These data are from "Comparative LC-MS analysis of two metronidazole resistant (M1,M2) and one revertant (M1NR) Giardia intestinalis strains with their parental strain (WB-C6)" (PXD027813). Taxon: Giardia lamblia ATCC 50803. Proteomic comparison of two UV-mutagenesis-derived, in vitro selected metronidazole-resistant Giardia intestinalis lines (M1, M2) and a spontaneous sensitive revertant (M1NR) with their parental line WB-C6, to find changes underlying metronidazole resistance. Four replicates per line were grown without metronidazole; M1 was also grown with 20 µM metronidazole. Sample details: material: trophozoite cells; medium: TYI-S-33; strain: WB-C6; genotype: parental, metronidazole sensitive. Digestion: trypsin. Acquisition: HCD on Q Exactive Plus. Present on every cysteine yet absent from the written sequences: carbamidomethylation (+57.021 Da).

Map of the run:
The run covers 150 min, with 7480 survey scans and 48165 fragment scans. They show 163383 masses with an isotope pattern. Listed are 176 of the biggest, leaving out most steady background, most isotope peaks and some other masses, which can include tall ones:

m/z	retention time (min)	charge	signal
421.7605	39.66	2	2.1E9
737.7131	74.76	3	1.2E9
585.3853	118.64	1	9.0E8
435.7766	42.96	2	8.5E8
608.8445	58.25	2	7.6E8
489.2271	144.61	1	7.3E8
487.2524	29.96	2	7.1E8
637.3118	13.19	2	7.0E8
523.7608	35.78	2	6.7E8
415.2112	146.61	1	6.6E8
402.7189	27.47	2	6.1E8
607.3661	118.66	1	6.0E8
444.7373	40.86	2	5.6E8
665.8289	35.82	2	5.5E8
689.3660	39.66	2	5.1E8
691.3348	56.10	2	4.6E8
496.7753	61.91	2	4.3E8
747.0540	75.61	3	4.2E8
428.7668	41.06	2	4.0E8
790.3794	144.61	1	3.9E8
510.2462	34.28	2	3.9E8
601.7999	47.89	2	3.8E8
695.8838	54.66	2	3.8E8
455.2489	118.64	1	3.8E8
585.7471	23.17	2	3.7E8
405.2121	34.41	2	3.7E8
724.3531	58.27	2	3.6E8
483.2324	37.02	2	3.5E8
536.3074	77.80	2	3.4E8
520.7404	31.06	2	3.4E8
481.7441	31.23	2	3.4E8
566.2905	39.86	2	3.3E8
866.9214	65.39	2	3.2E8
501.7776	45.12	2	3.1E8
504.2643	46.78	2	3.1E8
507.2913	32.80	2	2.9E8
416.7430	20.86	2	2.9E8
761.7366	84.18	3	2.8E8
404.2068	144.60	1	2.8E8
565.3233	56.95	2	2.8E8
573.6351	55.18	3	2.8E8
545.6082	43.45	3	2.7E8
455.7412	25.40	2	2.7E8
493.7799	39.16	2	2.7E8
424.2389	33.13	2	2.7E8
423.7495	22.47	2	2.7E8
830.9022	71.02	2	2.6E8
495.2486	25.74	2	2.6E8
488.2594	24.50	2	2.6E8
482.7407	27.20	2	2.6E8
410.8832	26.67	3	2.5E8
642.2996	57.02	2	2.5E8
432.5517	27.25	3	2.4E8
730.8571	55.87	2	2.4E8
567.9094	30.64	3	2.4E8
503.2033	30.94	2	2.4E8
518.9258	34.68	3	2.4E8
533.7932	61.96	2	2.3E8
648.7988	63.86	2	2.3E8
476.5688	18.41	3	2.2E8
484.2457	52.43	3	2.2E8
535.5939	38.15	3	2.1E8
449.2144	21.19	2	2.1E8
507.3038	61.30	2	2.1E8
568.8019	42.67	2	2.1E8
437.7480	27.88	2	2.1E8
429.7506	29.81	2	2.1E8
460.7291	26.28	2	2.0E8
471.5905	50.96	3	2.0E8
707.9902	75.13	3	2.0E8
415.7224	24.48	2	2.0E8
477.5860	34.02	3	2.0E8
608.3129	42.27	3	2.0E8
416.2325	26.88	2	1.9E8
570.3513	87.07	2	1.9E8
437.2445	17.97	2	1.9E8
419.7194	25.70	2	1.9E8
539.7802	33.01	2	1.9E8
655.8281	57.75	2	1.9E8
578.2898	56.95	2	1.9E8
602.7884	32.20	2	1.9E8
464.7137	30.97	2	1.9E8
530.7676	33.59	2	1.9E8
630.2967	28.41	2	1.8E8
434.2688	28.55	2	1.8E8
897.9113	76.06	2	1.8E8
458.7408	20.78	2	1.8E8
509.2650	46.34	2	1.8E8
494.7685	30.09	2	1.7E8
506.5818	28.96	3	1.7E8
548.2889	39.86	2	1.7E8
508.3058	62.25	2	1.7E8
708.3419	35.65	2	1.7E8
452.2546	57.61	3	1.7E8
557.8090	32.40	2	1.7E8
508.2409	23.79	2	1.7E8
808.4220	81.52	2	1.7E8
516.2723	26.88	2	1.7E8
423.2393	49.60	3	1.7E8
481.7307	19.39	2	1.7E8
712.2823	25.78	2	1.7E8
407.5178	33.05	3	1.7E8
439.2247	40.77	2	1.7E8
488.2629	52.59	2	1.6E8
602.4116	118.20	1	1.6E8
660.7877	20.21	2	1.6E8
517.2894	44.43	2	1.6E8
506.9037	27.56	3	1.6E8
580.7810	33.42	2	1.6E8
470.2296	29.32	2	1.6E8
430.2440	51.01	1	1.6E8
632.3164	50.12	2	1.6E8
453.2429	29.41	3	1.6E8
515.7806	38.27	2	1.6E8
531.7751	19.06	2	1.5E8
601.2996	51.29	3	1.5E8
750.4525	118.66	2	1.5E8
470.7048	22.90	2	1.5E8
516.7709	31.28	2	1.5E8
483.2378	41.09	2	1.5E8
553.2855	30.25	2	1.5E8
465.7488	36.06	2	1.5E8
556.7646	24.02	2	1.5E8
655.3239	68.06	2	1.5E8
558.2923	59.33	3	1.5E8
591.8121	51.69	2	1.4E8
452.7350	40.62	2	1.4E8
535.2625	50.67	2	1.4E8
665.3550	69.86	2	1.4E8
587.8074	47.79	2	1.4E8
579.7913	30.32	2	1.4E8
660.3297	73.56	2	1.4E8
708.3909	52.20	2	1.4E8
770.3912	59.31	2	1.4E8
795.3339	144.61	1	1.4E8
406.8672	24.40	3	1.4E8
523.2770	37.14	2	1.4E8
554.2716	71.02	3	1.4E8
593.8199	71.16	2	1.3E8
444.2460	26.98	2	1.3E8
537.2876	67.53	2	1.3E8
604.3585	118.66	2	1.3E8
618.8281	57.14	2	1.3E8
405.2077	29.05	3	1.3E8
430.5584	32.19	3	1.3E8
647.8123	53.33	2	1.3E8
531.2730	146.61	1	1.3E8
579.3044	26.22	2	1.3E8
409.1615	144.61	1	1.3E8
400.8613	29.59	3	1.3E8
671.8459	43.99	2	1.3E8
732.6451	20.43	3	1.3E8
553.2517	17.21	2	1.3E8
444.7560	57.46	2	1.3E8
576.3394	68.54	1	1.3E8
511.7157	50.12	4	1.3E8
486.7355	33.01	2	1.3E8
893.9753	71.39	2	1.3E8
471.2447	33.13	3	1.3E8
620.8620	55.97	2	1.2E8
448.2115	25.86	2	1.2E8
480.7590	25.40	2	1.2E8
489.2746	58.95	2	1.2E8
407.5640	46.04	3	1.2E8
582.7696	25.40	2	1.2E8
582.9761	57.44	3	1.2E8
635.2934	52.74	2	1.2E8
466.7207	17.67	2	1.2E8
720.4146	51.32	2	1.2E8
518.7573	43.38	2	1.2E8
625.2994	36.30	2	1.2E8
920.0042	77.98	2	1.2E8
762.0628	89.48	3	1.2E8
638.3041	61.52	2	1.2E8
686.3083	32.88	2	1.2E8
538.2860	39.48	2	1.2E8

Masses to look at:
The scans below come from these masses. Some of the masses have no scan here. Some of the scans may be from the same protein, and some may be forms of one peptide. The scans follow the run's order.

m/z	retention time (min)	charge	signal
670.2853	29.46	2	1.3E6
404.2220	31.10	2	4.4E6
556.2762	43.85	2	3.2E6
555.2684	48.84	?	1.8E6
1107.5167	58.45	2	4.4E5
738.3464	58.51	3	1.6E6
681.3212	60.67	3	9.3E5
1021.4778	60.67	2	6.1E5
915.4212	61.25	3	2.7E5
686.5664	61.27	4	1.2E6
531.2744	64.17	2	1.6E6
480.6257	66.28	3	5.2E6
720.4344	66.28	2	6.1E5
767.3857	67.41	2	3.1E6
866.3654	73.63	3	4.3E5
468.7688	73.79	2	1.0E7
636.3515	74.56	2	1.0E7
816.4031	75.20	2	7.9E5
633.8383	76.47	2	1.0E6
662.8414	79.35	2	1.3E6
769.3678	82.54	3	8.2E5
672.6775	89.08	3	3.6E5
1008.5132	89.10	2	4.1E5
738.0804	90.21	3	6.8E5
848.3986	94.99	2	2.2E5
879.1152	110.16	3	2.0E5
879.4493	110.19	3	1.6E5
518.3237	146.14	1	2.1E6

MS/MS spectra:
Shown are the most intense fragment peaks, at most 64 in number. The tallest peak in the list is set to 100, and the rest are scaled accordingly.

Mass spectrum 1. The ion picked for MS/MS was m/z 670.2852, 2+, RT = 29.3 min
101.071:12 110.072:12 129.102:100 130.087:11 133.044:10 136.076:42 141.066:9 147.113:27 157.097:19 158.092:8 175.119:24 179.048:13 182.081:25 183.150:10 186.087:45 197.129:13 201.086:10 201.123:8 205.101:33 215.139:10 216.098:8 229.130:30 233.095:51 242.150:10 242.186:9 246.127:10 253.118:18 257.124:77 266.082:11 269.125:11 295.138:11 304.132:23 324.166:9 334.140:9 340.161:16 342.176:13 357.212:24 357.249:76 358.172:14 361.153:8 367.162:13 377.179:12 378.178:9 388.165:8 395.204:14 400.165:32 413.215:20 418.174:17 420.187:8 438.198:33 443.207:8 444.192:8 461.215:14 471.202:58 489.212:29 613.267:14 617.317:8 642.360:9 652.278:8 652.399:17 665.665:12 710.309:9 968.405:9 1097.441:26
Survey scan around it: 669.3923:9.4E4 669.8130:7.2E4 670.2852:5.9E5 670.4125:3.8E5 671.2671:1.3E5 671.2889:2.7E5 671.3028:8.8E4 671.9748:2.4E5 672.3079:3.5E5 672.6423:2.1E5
Leading candidate: VGCTECKGEGDK
Confidence: 40%
Other contenders: other - 60%
Labelled peaks: 129.10 = a2, 400.17 = b4-H2O, 147.11 = y1, 157.10 = b2, 418.17 = b4, 130.09 = y1-NH3, 133.04 = immonium C(cam)

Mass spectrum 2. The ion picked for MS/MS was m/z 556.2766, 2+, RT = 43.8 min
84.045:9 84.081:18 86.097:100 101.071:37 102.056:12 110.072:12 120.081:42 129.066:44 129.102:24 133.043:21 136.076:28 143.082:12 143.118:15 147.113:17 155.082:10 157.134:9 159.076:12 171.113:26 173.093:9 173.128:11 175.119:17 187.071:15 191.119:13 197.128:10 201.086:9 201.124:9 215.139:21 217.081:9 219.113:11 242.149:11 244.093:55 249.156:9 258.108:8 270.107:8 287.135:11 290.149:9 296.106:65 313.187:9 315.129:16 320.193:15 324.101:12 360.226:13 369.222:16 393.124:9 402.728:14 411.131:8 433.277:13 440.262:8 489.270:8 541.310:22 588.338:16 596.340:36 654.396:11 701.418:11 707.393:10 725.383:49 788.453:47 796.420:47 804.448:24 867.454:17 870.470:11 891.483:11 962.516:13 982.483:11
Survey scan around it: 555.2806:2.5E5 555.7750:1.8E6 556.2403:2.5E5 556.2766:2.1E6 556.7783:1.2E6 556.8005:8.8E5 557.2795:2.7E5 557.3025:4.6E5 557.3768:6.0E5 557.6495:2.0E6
Leading candidate: CYSIVEGGVK
Confidence: 99%
Labelled peaks: 86.10 = immonium L/I, 296.11 = a2, 244.09 = int EGG, 788.45 = y8, 136.08 = immonium Y, 129.10 = y1-H2O, 133.04 = a1, 84.08 = immonium K-NH3, 147.11 = y1, 588.34 = y6, 360.23 = y4, 102.06 = immonium E, 324.10 = b2, 701.42 = y7, 84.05 = immonium E-H2O, 393.12 = b3-H2O, 489.27 = y5, 411.13 = b3

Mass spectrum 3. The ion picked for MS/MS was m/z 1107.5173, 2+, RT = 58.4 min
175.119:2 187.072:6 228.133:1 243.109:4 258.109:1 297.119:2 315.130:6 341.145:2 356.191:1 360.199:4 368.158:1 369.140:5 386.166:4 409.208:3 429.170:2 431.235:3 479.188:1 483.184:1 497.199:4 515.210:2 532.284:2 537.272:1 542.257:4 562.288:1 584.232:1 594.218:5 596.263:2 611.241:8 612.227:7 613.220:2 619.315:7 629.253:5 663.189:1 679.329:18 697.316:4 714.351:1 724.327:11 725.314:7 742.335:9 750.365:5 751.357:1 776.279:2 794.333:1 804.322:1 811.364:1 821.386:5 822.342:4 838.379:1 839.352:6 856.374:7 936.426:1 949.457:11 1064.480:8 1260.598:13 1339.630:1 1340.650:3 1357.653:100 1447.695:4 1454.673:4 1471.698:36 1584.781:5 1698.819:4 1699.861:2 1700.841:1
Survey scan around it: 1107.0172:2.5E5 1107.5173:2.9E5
Leading candidate: EAGEQNINPPVDQAMSTAGGAR picked at isotope +1
Confidence: 98%
Labelled peaks: 1357.65 = y14, 1471.70 = y15, 679.33 = y14(2+), 1260.60 = y13, 724.33 = b7-H2O, 949.46 = y10, 742.34 = b7, 1064.48 = y11, 611.24 = b6-H2O, 612.23 = b6-NH3, 725.31 = b7-NH3, 856.37 = b8, 619.32 = y7, 839.35 = b8-NH3, 187.07 = int GE, 315.13 = int GEQ, 1584.78 = y16, 750.37 = y8, 821.39 = y9, 369.14 = b4-H2O, 629.25 = b6, 1698.82 = y17, 386.17 = int AGEQ, 360.20 = y4, 497.20 = b5-H2O, 1454.67 = y15-NH3, 243.11 = int QN, 431.24 = y5, 409.21 = int PPVD, 532.28 = y6, 297.12 = int GEQ-H2O, 175.12 = y1, 429.17 = int GEQN, 515.21 = b5, 1339.63 = y14-H2O, 356.19 = int QNI, 838.38 = b8-H2O, 228.13 = int NI, 258.11 = b3

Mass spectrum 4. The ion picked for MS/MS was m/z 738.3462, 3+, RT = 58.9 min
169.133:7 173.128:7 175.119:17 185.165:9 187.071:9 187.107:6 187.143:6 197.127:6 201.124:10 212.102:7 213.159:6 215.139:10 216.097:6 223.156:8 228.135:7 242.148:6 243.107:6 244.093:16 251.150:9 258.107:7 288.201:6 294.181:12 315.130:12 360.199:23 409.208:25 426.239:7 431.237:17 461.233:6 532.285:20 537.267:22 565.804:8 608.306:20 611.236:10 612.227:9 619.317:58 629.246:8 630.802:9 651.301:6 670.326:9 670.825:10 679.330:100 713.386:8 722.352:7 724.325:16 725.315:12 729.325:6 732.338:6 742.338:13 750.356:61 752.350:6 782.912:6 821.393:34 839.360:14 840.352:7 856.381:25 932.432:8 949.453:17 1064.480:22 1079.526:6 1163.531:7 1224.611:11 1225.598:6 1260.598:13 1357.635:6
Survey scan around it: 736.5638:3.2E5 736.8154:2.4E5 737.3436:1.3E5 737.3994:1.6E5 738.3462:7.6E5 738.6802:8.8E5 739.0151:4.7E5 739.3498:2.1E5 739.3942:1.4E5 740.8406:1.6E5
Leading candidate: EAGEQNINPPVDQAMSTAGGAR
Confidence: 99%
Labelled peaks: 679.33 = y14(2+), 750.36 = y8, 619.32 = y7, 821.39 = y9, 409.21 = int PPVD, 856.38 = b8, 360.20 = y4, 537.27 = int PPVDQ, 1064.48 = y11, 608.31 = int PPVDQA, 532.29 = y6, 949.45 = y10, 431.24 = y5, 175.12 = y1, 724.33 = b7-H2O, 244.09 = int DQ, 839.36 = b8-NH3, 1260.60 = y13, 742.34 = b7, 725.32 = b7-NH3, 294.18 = int PPV, 315.13 = int GEQ, 611.24 = b6-H2O, 670.83 = y14-H2O(2+)+i, 612.23 = b6-NH3, 630.80 = y13(2+), 187.07 = int GE, 670.33 = y14-H2O(2+), 932.43 = y10-NH3, 629.25 = b6, 228.14 = int NI, 258.11 = b3, 169.13 = int PV-CO, 212.10 = int NP, 197.13 = int PV, 216.10 = int DQ-CO, 732.34 = prec-H2O(3+), 243.11 = int QN

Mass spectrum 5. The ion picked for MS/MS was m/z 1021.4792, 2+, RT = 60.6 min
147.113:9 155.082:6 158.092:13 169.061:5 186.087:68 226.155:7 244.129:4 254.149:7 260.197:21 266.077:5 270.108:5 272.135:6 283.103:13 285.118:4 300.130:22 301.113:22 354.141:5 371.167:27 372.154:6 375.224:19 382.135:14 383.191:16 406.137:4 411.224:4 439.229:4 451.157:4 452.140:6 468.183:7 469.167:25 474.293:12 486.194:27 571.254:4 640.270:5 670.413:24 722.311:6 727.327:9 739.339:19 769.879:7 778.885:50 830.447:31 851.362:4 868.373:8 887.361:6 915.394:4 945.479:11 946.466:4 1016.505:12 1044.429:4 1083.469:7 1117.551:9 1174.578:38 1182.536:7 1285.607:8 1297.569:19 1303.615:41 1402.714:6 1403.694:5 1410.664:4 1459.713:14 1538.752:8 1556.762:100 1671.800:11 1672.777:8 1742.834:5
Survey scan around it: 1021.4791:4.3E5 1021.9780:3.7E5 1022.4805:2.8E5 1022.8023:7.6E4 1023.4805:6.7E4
Leading candidate: NANADPGVEGTADCPVVDLK
Confidence: 99%
Labelled peaks: 1556.76 = y15, 186.09 = b2, 778.89 = y15(2+), 1303.62 = y12, 1174.58 = y11, 830.45 = y7, 371.17 = b4, 486.19 = b5, 469.17 = b5-NH3, 670.41 = y6, 300.13 = b3, 301.11 = int NAD, 260.20 = y2, 739.34 = b8, 375.22 = y3, 383.19 = int PGVE, 1459.71 = y14, 158.09 = a2, 283.10 = b3-NH3, 1016.51 = y9, 474.29 = y4, 945.48 = y8, 1671.80 = y16, 147.11 = y1, 1117.55 = y10, 1285.61 = y12-H2O, 868.37 = b9, 1538.75 = y15-H2O, 254.15 = int PGV, 769.88 = y15-H2O(2+), 468.18 = b5-H2O, 155.08 = int PG, 722.31 = b8-NH3, 272.14 = a3, 372.15 = int ANAD, 1742.83 = y17, 354.14 = b4-NH3, 169.06 = b2-NH3, 270.11 = int DPG, 640.27 = b7, 411.22 = int PVVD

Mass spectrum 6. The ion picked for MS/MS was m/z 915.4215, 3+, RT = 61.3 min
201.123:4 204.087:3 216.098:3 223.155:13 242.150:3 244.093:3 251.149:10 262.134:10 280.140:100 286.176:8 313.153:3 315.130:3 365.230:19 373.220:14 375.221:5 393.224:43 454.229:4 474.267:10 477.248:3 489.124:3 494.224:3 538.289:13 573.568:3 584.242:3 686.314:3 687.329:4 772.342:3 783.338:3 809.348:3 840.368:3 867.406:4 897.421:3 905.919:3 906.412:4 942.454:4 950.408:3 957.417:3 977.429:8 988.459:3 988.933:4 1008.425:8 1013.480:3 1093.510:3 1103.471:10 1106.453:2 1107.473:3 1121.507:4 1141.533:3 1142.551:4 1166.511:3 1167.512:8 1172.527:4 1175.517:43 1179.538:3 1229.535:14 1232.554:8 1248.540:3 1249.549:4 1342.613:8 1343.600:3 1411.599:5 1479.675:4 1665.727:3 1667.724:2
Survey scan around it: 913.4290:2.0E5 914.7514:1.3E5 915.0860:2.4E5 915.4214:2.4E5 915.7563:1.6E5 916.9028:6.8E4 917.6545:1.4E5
Leading candidate: AAHIPIQDACEGHLGCGTCGVYLDK picked at isotope +2
Confidence: 90%
Labelled peaks: 280.14 = b3, 1175.52 = y21(2+), 393.22 = b4, 365.23 = a4, 1229.54 = y11, 223.16 = int HI-CO, 538.29 = y4, 262.13 = b3-H2O, 251.15 = int HI, 1232.55 = b23-NH3(2+), 1342.61 = y12, 375.22 = y3, 1479.68 = y13, 454.23 = int PIQD, 1172.53 = y10, 244.09 = int QD, 242.15 = int IQ, 315.13 = int QDA, 1665.73 = y15, 1166.51 = y21-H2O(2+), 216.10 = int QD-CO

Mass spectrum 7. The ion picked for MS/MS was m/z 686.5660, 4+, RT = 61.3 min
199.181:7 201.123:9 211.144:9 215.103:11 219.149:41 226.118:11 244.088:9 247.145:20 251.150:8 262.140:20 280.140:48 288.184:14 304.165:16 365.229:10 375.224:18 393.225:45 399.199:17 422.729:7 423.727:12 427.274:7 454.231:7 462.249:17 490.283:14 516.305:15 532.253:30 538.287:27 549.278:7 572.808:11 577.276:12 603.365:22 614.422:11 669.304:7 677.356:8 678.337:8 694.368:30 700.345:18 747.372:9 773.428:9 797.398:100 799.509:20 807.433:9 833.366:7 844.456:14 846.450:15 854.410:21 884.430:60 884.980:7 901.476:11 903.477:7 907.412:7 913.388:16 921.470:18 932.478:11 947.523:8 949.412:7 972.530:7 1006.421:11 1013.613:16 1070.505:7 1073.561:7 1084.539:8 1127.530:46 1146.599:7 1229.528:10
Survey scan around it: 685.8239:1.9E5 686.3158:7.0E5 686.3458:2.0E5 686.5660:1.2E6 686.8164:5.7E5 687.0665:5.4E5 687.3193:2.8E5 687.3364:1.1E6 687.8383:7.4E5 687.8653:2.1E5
Leading candidate: AAHIPIQDACEGHLGCGTCGVYLDK picked at isotope +1
Confidence: 99%
Labelled peaks: 280.14 = b3, 393.23 = b4, 538.29 = y4, 603.37 = b6, 854.41 = y7, 262.14 = y2, 375.22 = y3, 913.39 = y16(2+), 846.45 = b8, 490.28 = b5, 423.73 = b8(2+), 1006.42 = y18(2+), 1229.53 = y11, 365.23 = a4, 677.36 = y6-NH3, 454.23 = int PIQD, 833.37 = y15(2+)

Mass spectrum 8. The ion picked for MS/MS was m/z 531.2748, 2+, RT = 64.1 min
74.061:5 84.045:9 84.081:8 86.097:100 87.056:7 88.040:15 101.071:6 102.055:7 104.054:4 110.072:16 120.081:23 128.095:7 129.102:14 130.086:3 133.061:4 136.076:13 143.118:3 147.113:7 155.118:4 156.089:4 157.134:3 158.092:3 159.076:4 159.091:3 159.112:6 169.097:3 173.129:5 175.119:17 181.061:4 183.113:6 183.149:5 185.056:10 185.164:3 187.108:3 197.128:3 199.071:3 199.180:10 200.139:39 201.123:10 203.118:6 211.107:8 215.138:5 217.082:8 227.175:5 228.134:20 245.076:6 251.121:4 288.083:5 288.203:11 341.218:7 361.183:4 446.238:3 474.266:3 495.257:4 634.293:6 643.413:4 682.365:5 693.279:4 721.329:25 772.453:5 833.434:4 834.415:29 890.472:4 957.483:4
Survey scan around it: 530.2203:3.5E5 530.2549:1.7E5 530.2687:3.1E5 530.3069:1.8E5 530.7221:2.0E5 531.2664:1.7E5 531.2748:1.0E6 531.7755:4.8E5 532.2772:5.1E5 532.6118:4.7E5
Leading candidate: NLLSCLGER
Confidence: 99%
Labelled peaks: 86.10 = immonium L/I, 200.14 = a2, 834.42 = y7, 721.33 = y6, 228.13 = b2, 175.12 = y1, 199.18 = int LL-CO, 201.12 = int LS, 84.05 = immonium E-H2O, 211.11 = b2-NH3, 341.22 = b3, 102.06 = immonium E, 87.06 = a1, 183.11 = int LS-H2O, 634.29 = y5, 173.13 = int LS-CO, 227.18 = int LL, 361.18 = y3, 474.27 = y4, 158.09 = y1-NH3

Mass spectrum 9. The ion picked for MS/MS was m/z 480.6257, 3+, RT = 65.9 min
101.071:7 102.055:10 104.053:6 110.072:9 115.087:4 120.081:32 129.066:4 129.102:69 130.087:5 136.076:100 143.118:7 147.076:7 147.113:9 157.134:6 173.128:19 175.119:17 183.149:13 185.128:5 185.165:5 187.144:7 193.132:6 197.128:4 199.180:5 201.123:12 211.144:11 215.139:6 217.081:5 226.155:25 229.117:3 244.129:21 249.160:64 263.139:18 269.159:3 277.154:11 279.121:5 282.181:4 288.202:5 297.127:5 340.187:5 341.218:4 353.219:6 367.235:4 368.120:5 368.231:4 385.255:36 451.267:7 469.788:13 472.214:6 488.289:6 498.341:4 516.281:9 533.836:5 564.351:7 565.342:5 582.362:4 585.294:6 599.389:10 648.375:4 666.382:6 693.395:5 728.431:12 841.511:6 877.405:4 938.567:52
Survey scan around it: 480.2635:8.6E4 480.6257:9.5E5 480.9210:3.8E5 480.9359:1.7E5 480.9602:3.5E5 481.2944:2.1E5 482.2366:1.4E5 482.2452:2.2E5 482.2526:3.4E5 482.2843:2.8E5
Leading candidate: YLPKPLETIPIR
Confidence: 99%
Labelled peaks: 136.08 = immonium Y, 249.16 = a2, 938.57 = y8, 385.26 = y3, 226.16 = int PK, 175.12 = y1, 469.79 = y8(2+), 183.15 = int LP-CO, 728.43 = y6, 277.15 = b2, 211.14 = int LP, 102.06 = immonium E, 599.39 = y5, 187.14 = int TI-CO, 193.13 = y3(2+), 841.51 = y7, 666.38 = int PKPLET, 215.14 = int TI, 288.20 = y2, 533.84 = y9(2+), 340.19 = int PLE, 582.36 = y10(2+), 498.34 = y4, 368.23 = y3-NH3, 197.13 = int TI-H2O

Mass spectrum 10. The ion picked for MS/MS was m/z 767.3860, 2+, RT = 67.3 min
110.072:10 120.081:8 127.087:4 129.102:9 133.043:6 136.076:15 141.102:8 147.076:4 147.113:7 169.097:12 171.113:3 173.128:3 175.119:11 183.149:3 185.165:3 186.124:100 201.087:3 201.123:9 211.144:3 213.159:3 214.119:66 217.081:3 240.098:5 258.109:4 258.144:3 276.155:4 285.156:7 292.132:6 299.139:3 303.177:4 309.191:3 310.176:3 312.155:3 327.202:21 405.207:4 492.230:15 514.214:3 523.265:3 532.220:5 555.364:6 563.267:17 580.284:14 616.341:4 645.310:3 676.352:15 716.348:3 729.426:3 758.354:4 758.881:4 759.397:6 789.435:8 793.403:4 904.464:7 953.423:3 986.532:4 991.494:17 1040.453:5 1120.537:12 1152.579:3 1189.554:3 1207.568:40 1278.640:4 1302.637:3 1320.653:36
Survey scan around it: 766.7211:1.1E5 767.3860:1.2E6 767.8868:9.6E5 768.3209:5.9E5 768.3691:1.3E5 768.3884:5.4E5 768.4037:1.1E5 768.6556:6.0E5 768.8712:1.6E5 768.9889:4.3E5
Leading candidate: NVLSESDILASEEK
Confidence: 99%
Labelled peaks: 186.12 = a2, 214.12 = b2, 1207.57 = y11, 1320.65 = y12, 327.20 = b3, 563.27 = y5, 991.49 = y9, 676.35 = y6, 492.23 = y4, 1120.54 = y10, 201.12 = int LS, 129.10 = y1-H2O, 789.44 = y7, 147.11 = y1, 904.46 = y8, 276.16 = y2, 309.19 = b3-H2O, 1189.55 = y11-H2O, 217.08 = int SE, 173.13 = int LS-CO, 1302.64 = y12-H2O, 258.14 = y2-H2O, 310.18 = b3-NH3, 213.16 = int VL, 185.17 = int VL-CO

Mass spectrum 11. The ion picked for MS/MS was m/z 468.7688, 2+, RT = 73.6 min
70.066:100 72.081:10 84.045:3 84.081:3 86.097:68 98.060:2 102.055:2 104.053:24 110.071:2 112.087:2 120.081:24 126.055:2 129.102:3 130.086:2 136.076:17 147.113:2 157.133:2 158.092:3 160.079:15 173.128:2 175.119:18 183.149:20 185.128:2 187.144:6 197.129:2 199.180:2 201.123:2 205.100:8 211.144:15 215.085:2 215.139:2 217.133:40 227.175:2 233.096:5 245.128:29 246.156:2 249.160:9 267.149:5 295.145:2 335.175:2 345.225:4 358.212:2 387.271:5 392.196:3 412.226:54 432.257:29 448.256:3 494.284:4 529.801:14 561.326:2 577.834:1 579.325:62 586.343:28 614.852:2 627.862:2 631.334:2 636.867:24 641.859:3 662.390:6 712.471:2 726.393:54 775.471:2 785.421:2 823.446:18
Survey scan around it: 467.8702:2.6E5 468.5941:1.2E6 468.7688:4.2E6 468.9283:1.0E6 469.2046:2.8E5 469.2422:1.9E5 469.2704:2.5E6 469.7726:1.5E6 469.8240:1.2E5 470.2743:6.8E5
Leading candidate: LPFFSVAR
Confidence: 99%
Labelled peaks: 70.07 = immonium P, 86.10 = immonium L/I, 579.33 = y5, 726.39 = y6, 412.23 = y7(2+), 217.13 = int PF-CO, 245.13 = int PF, 432.26 = y4, 120.08 = immonium F, 183.15 = a2, 823.45 = y7, 175.12 = y1, 211.14 = b2, 72.08 = immonium V, 267.15 = int FF-CO, 345.23 = y3, 392.20 = int PFF, 158.09 = y1-NH3, 112.09 = immonium R-NH3, 295.15 = int FF, 358.21 = b3, 246.16 = y2

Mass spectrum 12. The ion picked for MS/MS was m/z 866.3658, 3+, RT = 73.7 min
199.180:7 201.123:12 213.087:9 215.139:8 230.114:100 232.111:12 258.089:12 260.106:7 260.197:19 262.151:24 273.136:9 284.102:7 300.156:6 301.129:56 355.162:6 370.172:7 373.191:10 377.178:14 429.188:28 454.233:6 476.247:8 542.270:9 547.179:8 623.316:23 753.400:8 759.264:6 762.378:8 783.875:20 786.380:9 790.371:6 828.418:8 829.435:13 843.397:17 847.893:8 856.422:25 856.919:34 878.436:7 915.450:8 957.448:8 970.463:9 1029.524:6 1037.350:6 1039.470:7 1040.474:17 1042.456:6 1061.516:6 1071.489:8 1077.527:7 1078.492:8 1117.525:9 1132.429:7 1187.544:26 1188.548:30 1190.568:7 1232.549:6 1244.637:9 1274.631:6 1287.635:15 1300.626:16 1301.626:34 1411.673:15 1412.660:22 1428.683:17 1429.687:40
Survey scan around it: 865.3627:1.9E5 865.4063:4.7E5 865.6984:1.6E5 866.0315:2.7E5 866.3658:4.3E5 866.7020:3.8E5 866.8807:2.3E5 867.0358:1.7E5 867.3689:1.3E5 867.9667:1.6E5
Leading candidate: PCSDSPDYDCIGLFNNHTEDIK
Confidence: 90%
Labelled peaks: 856.42 = y7, 260.20 = y2, 1287.64 = y11, 258.09 = b2, 1117.53 = y9, 970.46 = y8, 547.18 = b5, 759.26 = b7, 1037.35 = b9

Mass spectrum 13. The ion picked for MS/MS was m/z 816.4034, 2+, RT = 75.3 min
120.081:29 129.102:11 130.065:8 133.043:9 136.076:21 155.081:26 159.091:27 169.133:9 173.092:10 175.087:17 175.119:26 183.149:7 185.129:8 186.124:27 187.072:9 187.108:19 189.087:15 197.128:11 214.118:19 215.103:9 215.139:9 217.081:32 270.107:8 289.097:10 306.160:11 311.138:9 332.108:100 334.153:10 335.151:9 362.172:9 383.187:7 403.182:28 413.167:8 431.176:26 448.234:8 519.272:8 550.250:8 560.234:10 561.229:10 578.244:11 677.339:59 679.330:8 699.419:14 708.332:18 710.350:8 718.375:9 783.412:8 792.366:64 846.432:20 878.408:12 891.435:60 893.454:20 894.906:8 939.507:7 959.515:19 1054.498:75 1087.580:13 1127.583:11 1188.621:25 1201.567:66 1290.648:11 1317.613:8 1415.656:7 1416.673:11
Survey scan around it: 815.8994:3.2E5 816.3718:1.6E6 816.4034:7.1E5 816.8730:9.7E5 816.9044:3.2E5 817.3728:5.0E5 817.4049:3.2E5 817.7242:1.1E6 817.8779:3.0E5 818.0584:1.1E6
Leading candidate: GEAWTQIQDESVLR
Confidence: 90%
Labelled peaks: 159.09 = immonium W, 175.12 = y1, 1188.62 = y10, 846.43 = y7, 959.52 = y8, 1087.58 = y9, 718.38 = y6, 187.07 = b2

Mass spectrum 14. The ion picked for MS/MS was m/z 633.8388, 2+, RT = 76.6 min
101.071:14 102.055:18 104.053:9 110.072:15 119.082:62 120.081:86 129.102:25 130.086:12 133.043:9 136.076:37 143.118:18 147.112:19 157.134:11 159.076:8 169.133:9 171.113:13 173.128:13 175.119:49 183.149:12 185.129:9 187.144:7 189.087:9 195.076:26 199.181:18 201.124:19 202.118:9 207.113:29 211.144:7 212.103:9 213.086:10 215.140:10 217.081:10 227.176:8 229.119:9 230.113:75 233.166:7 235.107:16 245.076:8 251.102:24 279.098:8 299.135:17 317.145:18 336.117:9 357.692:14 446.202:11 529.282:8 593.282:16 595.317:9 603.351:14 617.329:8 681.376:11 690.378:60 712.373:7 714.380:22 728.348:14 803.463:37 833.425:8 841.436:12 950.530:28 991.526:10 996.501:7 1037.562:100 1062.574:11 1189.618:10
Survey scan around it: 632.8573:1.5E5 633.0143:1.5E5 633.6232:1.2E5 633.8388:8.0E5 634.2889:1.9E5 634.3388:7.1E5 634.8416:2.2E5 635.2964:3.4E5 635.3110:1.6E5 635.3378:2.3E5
Leading candidate: TQSFISTLVDR
Confidence: 99%
Labelled peaks: 1037.56 = y9, 120.08 = immonium F, 230.11 = b2, 690.38 = y6, 175.12 = y1, 803.46 = y7, 207.11 = int SF-CO, 950.53 = y8, 201.12 = int IS, 317.15 = b3, 299.14 = b3-H2O, 235.11 = int SF, 101.07 = immonium Q, 603.35 = y5, 173.13 = int IS-CO, 446.20 = b4-H2O, 215.14 = int TL, 213.09 = b2-NH3, 212.10 = b2-H2O, 189.09 = int ST, 202.12 = a2, 187.14 = int TL-CO

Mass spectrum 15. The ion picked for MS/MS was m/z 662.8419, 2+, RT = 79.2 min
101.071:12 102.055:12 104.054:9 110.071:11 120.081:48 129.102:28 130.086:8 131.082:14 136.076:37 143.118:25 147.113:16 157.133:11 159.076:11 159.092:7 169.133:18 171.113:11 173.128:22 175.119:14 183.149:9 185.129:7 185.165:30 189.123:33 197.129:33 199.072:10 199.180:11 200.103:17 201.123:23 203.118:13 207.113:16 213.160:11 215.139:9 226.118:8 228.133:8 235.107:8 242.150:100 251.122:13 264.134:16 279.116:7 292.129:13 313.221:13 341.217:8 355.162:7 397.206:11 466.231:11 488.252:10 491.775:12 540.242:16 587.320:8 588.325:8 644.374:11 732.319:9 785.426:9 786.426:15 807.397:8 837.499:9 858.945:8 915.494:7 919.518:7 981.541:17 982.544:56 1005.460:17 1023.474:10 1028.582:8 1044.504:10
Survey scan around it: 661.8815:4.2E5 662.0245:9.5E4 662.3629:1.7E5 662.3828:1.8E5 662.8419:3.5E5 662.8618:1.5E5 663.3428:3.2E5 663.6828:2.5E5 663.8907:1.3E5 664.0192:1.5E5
Leading candidate: unknown

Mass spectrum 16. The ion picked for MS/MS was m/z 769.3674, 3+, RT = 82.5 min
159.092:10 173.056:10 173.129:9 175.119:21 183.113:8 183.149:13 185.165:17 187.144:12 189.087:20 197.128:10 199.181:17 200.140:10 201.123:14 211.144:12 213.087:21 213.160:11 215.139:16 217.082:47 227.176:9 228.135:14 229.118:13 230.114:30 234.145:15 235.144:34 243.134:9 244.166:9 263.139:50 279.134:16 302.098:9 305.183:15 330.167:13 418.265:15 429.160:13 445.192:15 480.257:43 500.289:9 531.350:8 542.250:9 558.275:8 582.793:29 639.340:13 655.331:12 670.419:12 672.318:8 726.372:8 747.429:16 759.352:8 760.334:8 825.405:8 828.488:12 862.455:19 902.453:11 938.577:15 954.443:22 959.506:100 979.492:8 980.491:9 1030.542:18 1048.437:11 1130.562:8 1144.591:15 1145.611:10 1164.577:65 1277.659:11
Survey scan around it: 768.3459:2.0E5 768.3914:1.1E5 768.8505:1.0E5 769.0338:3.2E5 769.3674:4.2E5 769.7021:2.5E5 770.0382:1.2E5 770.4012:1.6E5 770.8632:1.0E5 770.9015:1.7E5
Leading candidate: SELDLNSCELNAPDSEILASK picked at isotope +1
Confidence: 99%
Labelled peaks: 959.51 = y9, 217.08 = b2, 480.26 = y9(2+), 189.09 = a2, 862.46 = y8, 1030.54 = y10, 747.43 = y7, 305.18 = y3, 418.27 = y4, 445.19 = b4, 1144.59 = y11, 234.15 = y2, 201.12 = y4-NH3(2+), 429.16 = int PDSE, 330.17 = b3, 655.33 = int PDSEIL, 542.25 = int PDSEI, 531.35 = y5, 558.28 = b5, 759.35 = b7, 672.32 = b6

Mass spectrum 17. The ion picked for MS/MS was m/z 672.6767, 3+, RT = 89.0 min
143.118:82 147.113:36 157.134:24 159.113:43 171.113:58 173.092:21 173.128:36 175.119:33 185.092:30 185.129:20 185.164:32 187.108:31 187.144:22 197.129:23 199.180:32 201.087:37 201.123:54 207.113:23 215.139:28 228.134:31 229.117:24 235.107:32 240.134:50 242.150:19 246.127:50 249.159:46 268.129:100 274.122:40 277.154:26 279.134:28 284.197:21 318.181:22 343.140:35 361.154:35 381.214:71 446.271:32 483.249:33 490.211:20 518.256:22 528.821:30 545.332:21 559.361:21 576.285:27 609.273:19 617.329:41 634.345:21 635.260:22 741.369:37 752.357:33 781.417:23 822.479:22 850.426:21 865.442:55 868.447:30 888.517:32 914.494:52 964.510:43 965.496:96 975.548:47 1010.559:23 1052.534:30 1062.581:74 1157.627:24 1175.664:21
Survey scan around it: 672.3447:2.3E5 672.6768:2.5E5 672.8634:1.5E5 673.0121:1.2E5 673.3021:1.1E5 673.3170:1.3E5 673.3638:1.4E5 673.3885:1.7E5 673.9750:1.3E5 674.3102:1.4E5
Leading candidate: IYMSNLQLSPSFSTDIAK picked at isotope +1
Confidence: 99%
Labelled peaks: 965.50 = y9, 201.12 = y2-NH3, 249.16 = a2, 617.33 = y6-NH3, 147.11 = y1, 483.25 = y9(2+), 446.27 = y4, 868.45 = y8, 1052.53 = y10, 277.15 = b2, 781.42 = y7, 518.26 = y10-NH3(2+), 634.35 = y6, 850.43 = b7, 609.27 = b5

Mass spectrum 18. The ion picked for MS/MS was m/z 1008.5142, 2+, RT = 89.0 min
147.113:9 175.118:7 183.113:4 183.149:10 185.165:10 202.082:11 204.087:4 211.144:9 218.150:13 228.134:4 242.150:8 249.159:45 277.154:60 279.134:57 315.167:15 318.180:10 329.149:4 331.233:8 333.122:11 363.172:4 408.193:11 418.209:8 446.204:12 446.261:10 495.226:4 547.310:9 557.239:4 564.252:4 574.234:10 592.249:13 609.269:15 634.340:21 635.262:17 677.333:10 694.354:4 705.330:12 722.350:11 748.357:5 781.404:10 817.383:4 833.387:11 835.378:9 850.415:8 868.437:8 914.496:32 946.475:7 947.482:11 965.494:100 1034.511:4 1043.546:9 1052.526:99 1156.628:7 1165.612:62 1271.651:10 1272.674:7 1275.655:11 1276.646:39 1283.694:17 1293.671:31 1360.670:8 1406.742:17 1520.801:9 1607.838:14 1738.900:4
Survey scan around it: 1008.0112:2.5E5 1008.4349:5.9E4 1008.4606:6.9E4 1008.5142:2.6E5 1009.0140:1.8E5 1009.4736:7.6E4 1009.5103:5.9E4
Leading candidate: IYMSNLQLSPSFSTDIAK picked at isotope +1
Confidence: 99%
Labelled peaks: 965.49 = y9, 1052.53 = y10, 1165.61 = y11, 277.15 = b2, 249.16 = a2, 1276.65 = y12-NH3, 1293.67 = y12, 634.34 = y6, 1406.74 = y13, 609.27 = b5, 315.17 = int SNL, 1607.84 = y15, 218.15 = y2, 592.25 = b5-NH3, 705.33 = b6-NH3, 446.20 = int MSNL, 722.35 = b6, 833.39 = b7-NH3, 947.48 = y9-H2O, 1275.66 = y12-H2O, 202.08 = int SN, 408.19 = b3, 333.12 = int MSN, 446.26 = y4, 781.40 = y7, 547.31 = y5, 1520.80 = y14, 147.11 = y1, 242.15 = int LQ, 331.23 = y3, 850.42 = b7, 868.44 = y8, 946.48 = b8-NH3, 228.13 = int NL, 495.23 = b4, 1034.51 = y10-H2O, 694.35 = a6

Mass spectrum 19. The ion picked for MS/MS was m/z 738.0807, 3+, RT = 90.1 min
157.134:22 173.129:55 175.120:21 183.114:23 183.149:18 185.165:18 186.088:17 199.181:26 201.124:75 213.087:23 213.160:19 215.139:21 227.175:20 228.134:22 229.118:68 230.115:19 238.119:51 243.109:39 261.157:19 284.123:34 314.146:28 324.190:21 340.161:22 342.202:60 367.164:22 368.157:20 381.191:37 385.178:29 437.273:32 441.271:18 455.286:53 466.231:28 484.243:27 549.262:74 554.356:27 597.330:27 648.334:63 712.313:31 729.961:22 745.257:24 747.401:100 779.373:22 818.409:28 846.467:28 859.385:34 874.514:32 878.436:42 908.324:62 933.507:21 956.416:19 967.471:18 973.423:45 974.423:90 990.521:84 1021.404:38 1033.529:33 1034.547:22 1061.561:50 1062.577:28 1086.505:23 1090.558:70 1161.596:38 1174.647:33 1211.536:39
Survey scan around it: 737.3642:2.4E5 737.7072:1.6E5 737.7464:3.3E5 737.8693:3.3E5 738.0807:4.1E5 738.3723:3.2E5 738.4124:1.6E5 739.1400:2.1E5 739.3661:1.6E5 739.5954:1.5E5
Leading candidate: EVIIVPADTVIAGSVVVSNSGGK picked at isotope +1
Confidence: 99%
Labelled peaks: 747.40 = y8, 990.52 = y11, 201.12 = a2, 549.26 = y6, 229.12 = b2, 648.33 = y7, 342.20 = b3, 455.29 = b4, 1061.56 = y12, 284.12 = int PAD, 1174.65 = y13, 437.27 = b4-H2O, 846.47 = y9, 554.36 = b5, 484.24 = int PADTV, 597.33 = int PADTVI, 324.19 = b3-H2O, 933.51 = y10, 261.16 = y3

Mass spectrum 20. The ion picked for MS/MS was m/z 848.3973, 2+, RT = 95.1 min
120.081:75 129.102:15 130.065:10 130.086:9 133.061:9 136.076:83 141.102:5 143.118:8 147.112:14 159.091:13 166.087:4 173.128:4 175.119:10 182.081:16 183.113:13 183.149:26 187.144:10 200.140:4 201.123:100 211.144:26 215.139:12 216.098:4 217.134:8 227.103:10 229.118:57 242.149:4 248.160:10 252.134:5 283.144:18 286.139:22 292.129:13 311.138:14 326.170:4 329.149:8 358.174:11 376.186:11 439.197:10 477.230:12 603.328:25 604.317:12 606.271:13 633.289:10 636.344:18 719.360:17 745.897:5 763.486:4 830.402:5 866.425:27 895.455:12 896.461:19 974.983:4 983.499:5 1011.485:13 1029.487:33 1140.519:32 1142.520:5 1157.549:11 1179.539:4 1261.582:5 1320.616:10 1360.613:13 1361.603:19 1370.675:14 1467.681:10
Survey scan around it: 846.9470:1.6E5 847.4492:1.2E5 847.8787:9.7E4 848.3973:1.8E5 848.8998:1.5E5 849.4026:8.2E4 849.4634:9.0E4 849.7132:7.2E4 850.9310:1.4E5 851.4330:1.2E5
Leading candidate: EVFYQYFLENDTK
Confidence: 80%
Other contenders: EVFYQYFIENDTK - 15%
These differ only by I and L, which have the same mass.
Labelled peaks under the best match: 201.12 = a2, 136.08 = immonium Y, 120.08 = immonium F, 229.12 = b2, 1029.49 = y8, 1140.52 = y9-NH3, 866.43 = y7, 283.14 = int FY-CO, 719.36 = y6, 129.10 = y1-H2O, 311.14 = int FY, 147.11 = y1, 292.13 = int YQ, 1011.49 = y8-H2O, 606.27 = y5, 477.23 = y4, 1157.55 = y9, 358.17 = b3-H2O, 376.19 = b3, 439.20 = int FYQ, 248.16 = y2, 1467.68 = y11, 1320.62 = y10, 130.09 = y1-NH3

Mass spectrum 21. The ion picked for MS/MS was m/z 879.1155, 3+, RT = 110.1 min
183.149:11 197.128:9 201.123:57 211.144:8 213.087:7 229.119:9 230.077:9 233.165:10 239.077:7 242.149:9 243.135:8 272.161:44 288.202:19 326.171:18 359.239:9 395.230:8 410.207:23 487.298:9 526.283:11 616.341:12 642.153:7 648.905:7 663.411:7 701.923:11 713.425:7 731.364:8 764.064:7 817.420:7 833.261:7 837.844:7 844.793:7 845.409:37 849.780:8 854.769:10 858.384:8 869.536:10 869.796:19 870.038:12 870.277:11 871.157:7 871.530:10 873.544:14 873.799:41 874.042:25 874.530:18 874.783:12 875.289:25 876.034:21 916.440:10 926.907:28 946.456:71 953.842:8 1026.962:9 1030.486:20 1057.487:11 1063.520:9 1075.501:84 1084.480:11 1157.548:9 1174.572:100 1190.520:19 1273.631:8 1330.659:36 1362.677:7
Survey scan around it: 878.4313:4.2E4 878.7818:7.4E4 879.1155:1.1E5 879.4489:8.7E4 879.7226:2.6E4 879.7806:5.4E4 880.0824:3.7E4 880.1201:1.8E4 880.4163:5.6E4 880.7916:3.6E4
Leading candidate: SLAYDSVVVELQGVVETNDEQAIR picked at isotope +1
Confidence: 99%
Labelled peaks: 1174.57 = y10, 1075.50 = y9, 946.46 = y8, 201.12 = b2, 272.16 = b3, 845.41 = y7, 1330.66 = y12, 288.20 = y2, 616.34 = y5, 1057.49 = y9-H2O, 487.30 = y4, 229.12 = int VE, 1157.55 = y10-NH3, 230.08 = int ND, 1063.52 = b10, 242.15 = int LQ, 359.24 = y3, 1273.63 = y11, 731.36 = y6, 243.14 = int EL

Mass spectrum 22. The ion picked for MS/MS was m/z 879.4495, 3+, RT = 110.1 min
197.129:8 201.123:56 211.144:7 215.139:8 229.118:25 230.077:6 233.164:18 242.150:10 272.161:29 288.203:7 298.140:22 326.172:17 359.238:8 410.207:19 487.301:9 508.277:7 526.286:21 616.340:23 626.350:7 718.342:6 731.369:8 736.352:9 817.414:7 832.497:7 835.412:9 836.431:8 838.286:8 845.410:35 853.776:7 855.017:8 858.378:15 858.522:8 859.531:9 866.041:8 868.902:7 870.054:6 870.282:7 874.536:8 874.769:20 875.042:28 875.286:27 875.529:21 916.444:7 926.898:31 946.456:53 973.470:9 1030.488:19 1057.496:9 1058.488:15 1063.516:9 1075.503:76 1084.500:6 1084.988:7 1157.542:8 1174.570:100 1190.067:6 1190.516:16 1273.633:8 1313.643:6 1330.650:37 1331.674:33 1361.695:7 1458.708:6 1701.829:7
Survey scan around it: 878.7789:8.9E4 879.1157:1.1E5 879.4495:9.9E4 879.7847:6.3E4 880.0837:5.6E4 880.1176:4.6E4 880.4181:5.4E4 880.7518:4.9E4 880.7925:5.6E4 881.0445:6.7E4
Leading candidate: SLAYDSVVVELQGVVETNDEQAIR picked at isotope +2
Confidence: 99%
Labelled peaks: 1174.57 = y10, 1075.50 = y9, 201.12 = b2, 946.46 = y8, 1330.65 = y12, 845.41 = y7, 272.16 = b3, 229.12 = int VE, 616.34 = y5, 1058.49 = y9-NH3, 242.15 = int LQ, 835.41 = b8, 736.35 = b7, 1063.52 = b10, 1057.50 = y9-H2O, 487.30 = y4, 359.24 = y3, 1157.54 = y10-NH3, 1273.63 = y11, 731.37 = y6, 817.41 = b8-H2O, 288.20 = y2, 1361.70 = b13, 718.34 = b7-H2O, 1458.71 = y13, 230.08 = int ND, 1313.64 = y12-NH3

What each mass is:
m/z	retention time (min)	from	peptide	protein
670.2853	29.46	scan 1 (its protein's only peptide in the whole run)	VGCTECKGEGDK (only a guess)	High cysteine membrane protein (A8BRA8), if the peptide is right (rests on one peptide)
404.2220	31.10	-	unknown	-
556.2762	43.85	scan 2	CYSIVEGGVK	Cia1 (A8BPR8)
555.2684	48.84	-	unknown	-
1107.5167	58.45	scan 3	EAGEQNINPPVDQAMSTAGGAR picked at isotope +1	Vacuolar protein sorting 26 (A0A644F867)
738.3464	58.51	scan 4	EAGEQNINPPVDQAMSTAGGAR	Vacuolar protein sorting 26 (A0A644F867)
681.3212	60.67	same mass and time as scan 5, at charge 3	NANADPGVEGTADCPVVDLK	Uncharacterized protein (A8B6M6)
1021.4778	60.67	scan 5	NANADPGVEGTADCPVVDLK	Uncharacterized protein (A8B6M6)
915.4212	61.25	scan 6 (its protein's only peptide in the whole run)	AAHIPIQDACEGHLGCGTCGVYLDK picked at isotope +2	[2Fe-2S] ferredoxin (E2RU02) (rests on one peptide)
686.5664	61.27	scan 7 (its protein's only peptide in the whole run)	AAHIPIQDACEGHLGCGTCGVYLDK picked at isotope +1	[2Fe-2S] ferredoxin (E2RU02) (rests on one peptide)
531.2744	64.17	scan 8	NLLSCLGER	Uncharacterized protein (A8B6M6)
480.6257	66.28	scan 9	YLPKPLETIPIR	Vacuolar protein sorting 26 (A0A644F867)
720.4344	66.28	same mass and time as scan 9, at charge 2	YLPKPLETIPIR	Vacuolar protein sorting 26 (A0A644F867)
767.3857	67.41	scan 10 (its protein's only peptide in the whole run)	NVLSESDILASEEK	[2Fe-2S] ferredoxin (E2RU02) (rests on one peptide)
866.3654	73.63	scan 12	PCSDSPDYDCIGLFNNHTEDIK	Cia1 (A8BPR8)
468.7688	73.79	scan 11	LPFFSVAR	Vacuolar protein sorting 26 (A0A644F867)
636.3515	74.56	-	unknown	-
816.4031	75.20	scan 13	GEAWTQIQDESVLR	Uncharacterized protein (A8B6M6)
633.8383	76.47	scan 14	TQSFISTLVDR	Uncharacterized protein (A8B6M6)
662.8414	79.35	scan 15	unknown	-
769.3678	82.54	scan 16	SELDLNSCELNAPDSEILASK picked at isotope +1	Cia1 (A8BPR8)
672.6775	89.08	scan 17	IYMSNLQLSPSFSTDIAK picked at isotope +1	Vacuolar protein sorting 26 (A0A644F867)
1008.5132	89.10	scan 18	IYMSNLQLSPSFSTDIAK picked at isotope +1	Vacuolar protein sorting 26 (A0A644F867)
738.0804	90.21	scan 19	EVIIVPADTVIAGSVVVSNSGGK picked at isotope +1	Vacuolar protein sorting 26 (A0A644F867)
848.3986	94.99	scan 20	EVFYQYFLENDTK (I or L uncertain)	Uncharacterized protein (A8B6M6)
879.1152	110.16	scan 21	SLAYDSVVVELQGVVETNDEQAIR picked at isotope +1	Vacuolar protein sorting 26 (A0A644F867)
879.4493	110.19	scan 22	SLAYDSVVVELQGVVETNDEQAIR picked at isotope +2	Vacuolar protein sorting 26 (A0A644F867)
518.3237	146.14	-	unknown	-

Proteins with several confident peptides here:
- Scans 2, 12 and 16: 3 peptides of Cia1 (GL50803_0017550, A8BPR8). These scans cover residues 142-163, 212-232 and 261-270 of its 378 residues.
- Scans 3, 4, 9, 11, 17, 18, 19, 21 and 22: 6 peptides of Vacuolar protein sorting 26 (GL50803_00100864, A0A644F867). These scans cover residues 41-95, 158-169, 259-276 and 310-331 of its 506 residues.
- Scans 5, 8, 13, 14 and 20: 5 peptides of Uncharacterized protein (GL50803_008058, A8B6M6). These scans cover residues 17-29, 267-277, 306-319, 342-361 and 566-574 of its 579 residues.
- Scans 6, 7 and 10: 2 peptides of [2Fe-2S] ferredoxin (GL50803_0027266, E2RU02). These scans cover residues 38-62 and 114-127 of its 133 residues.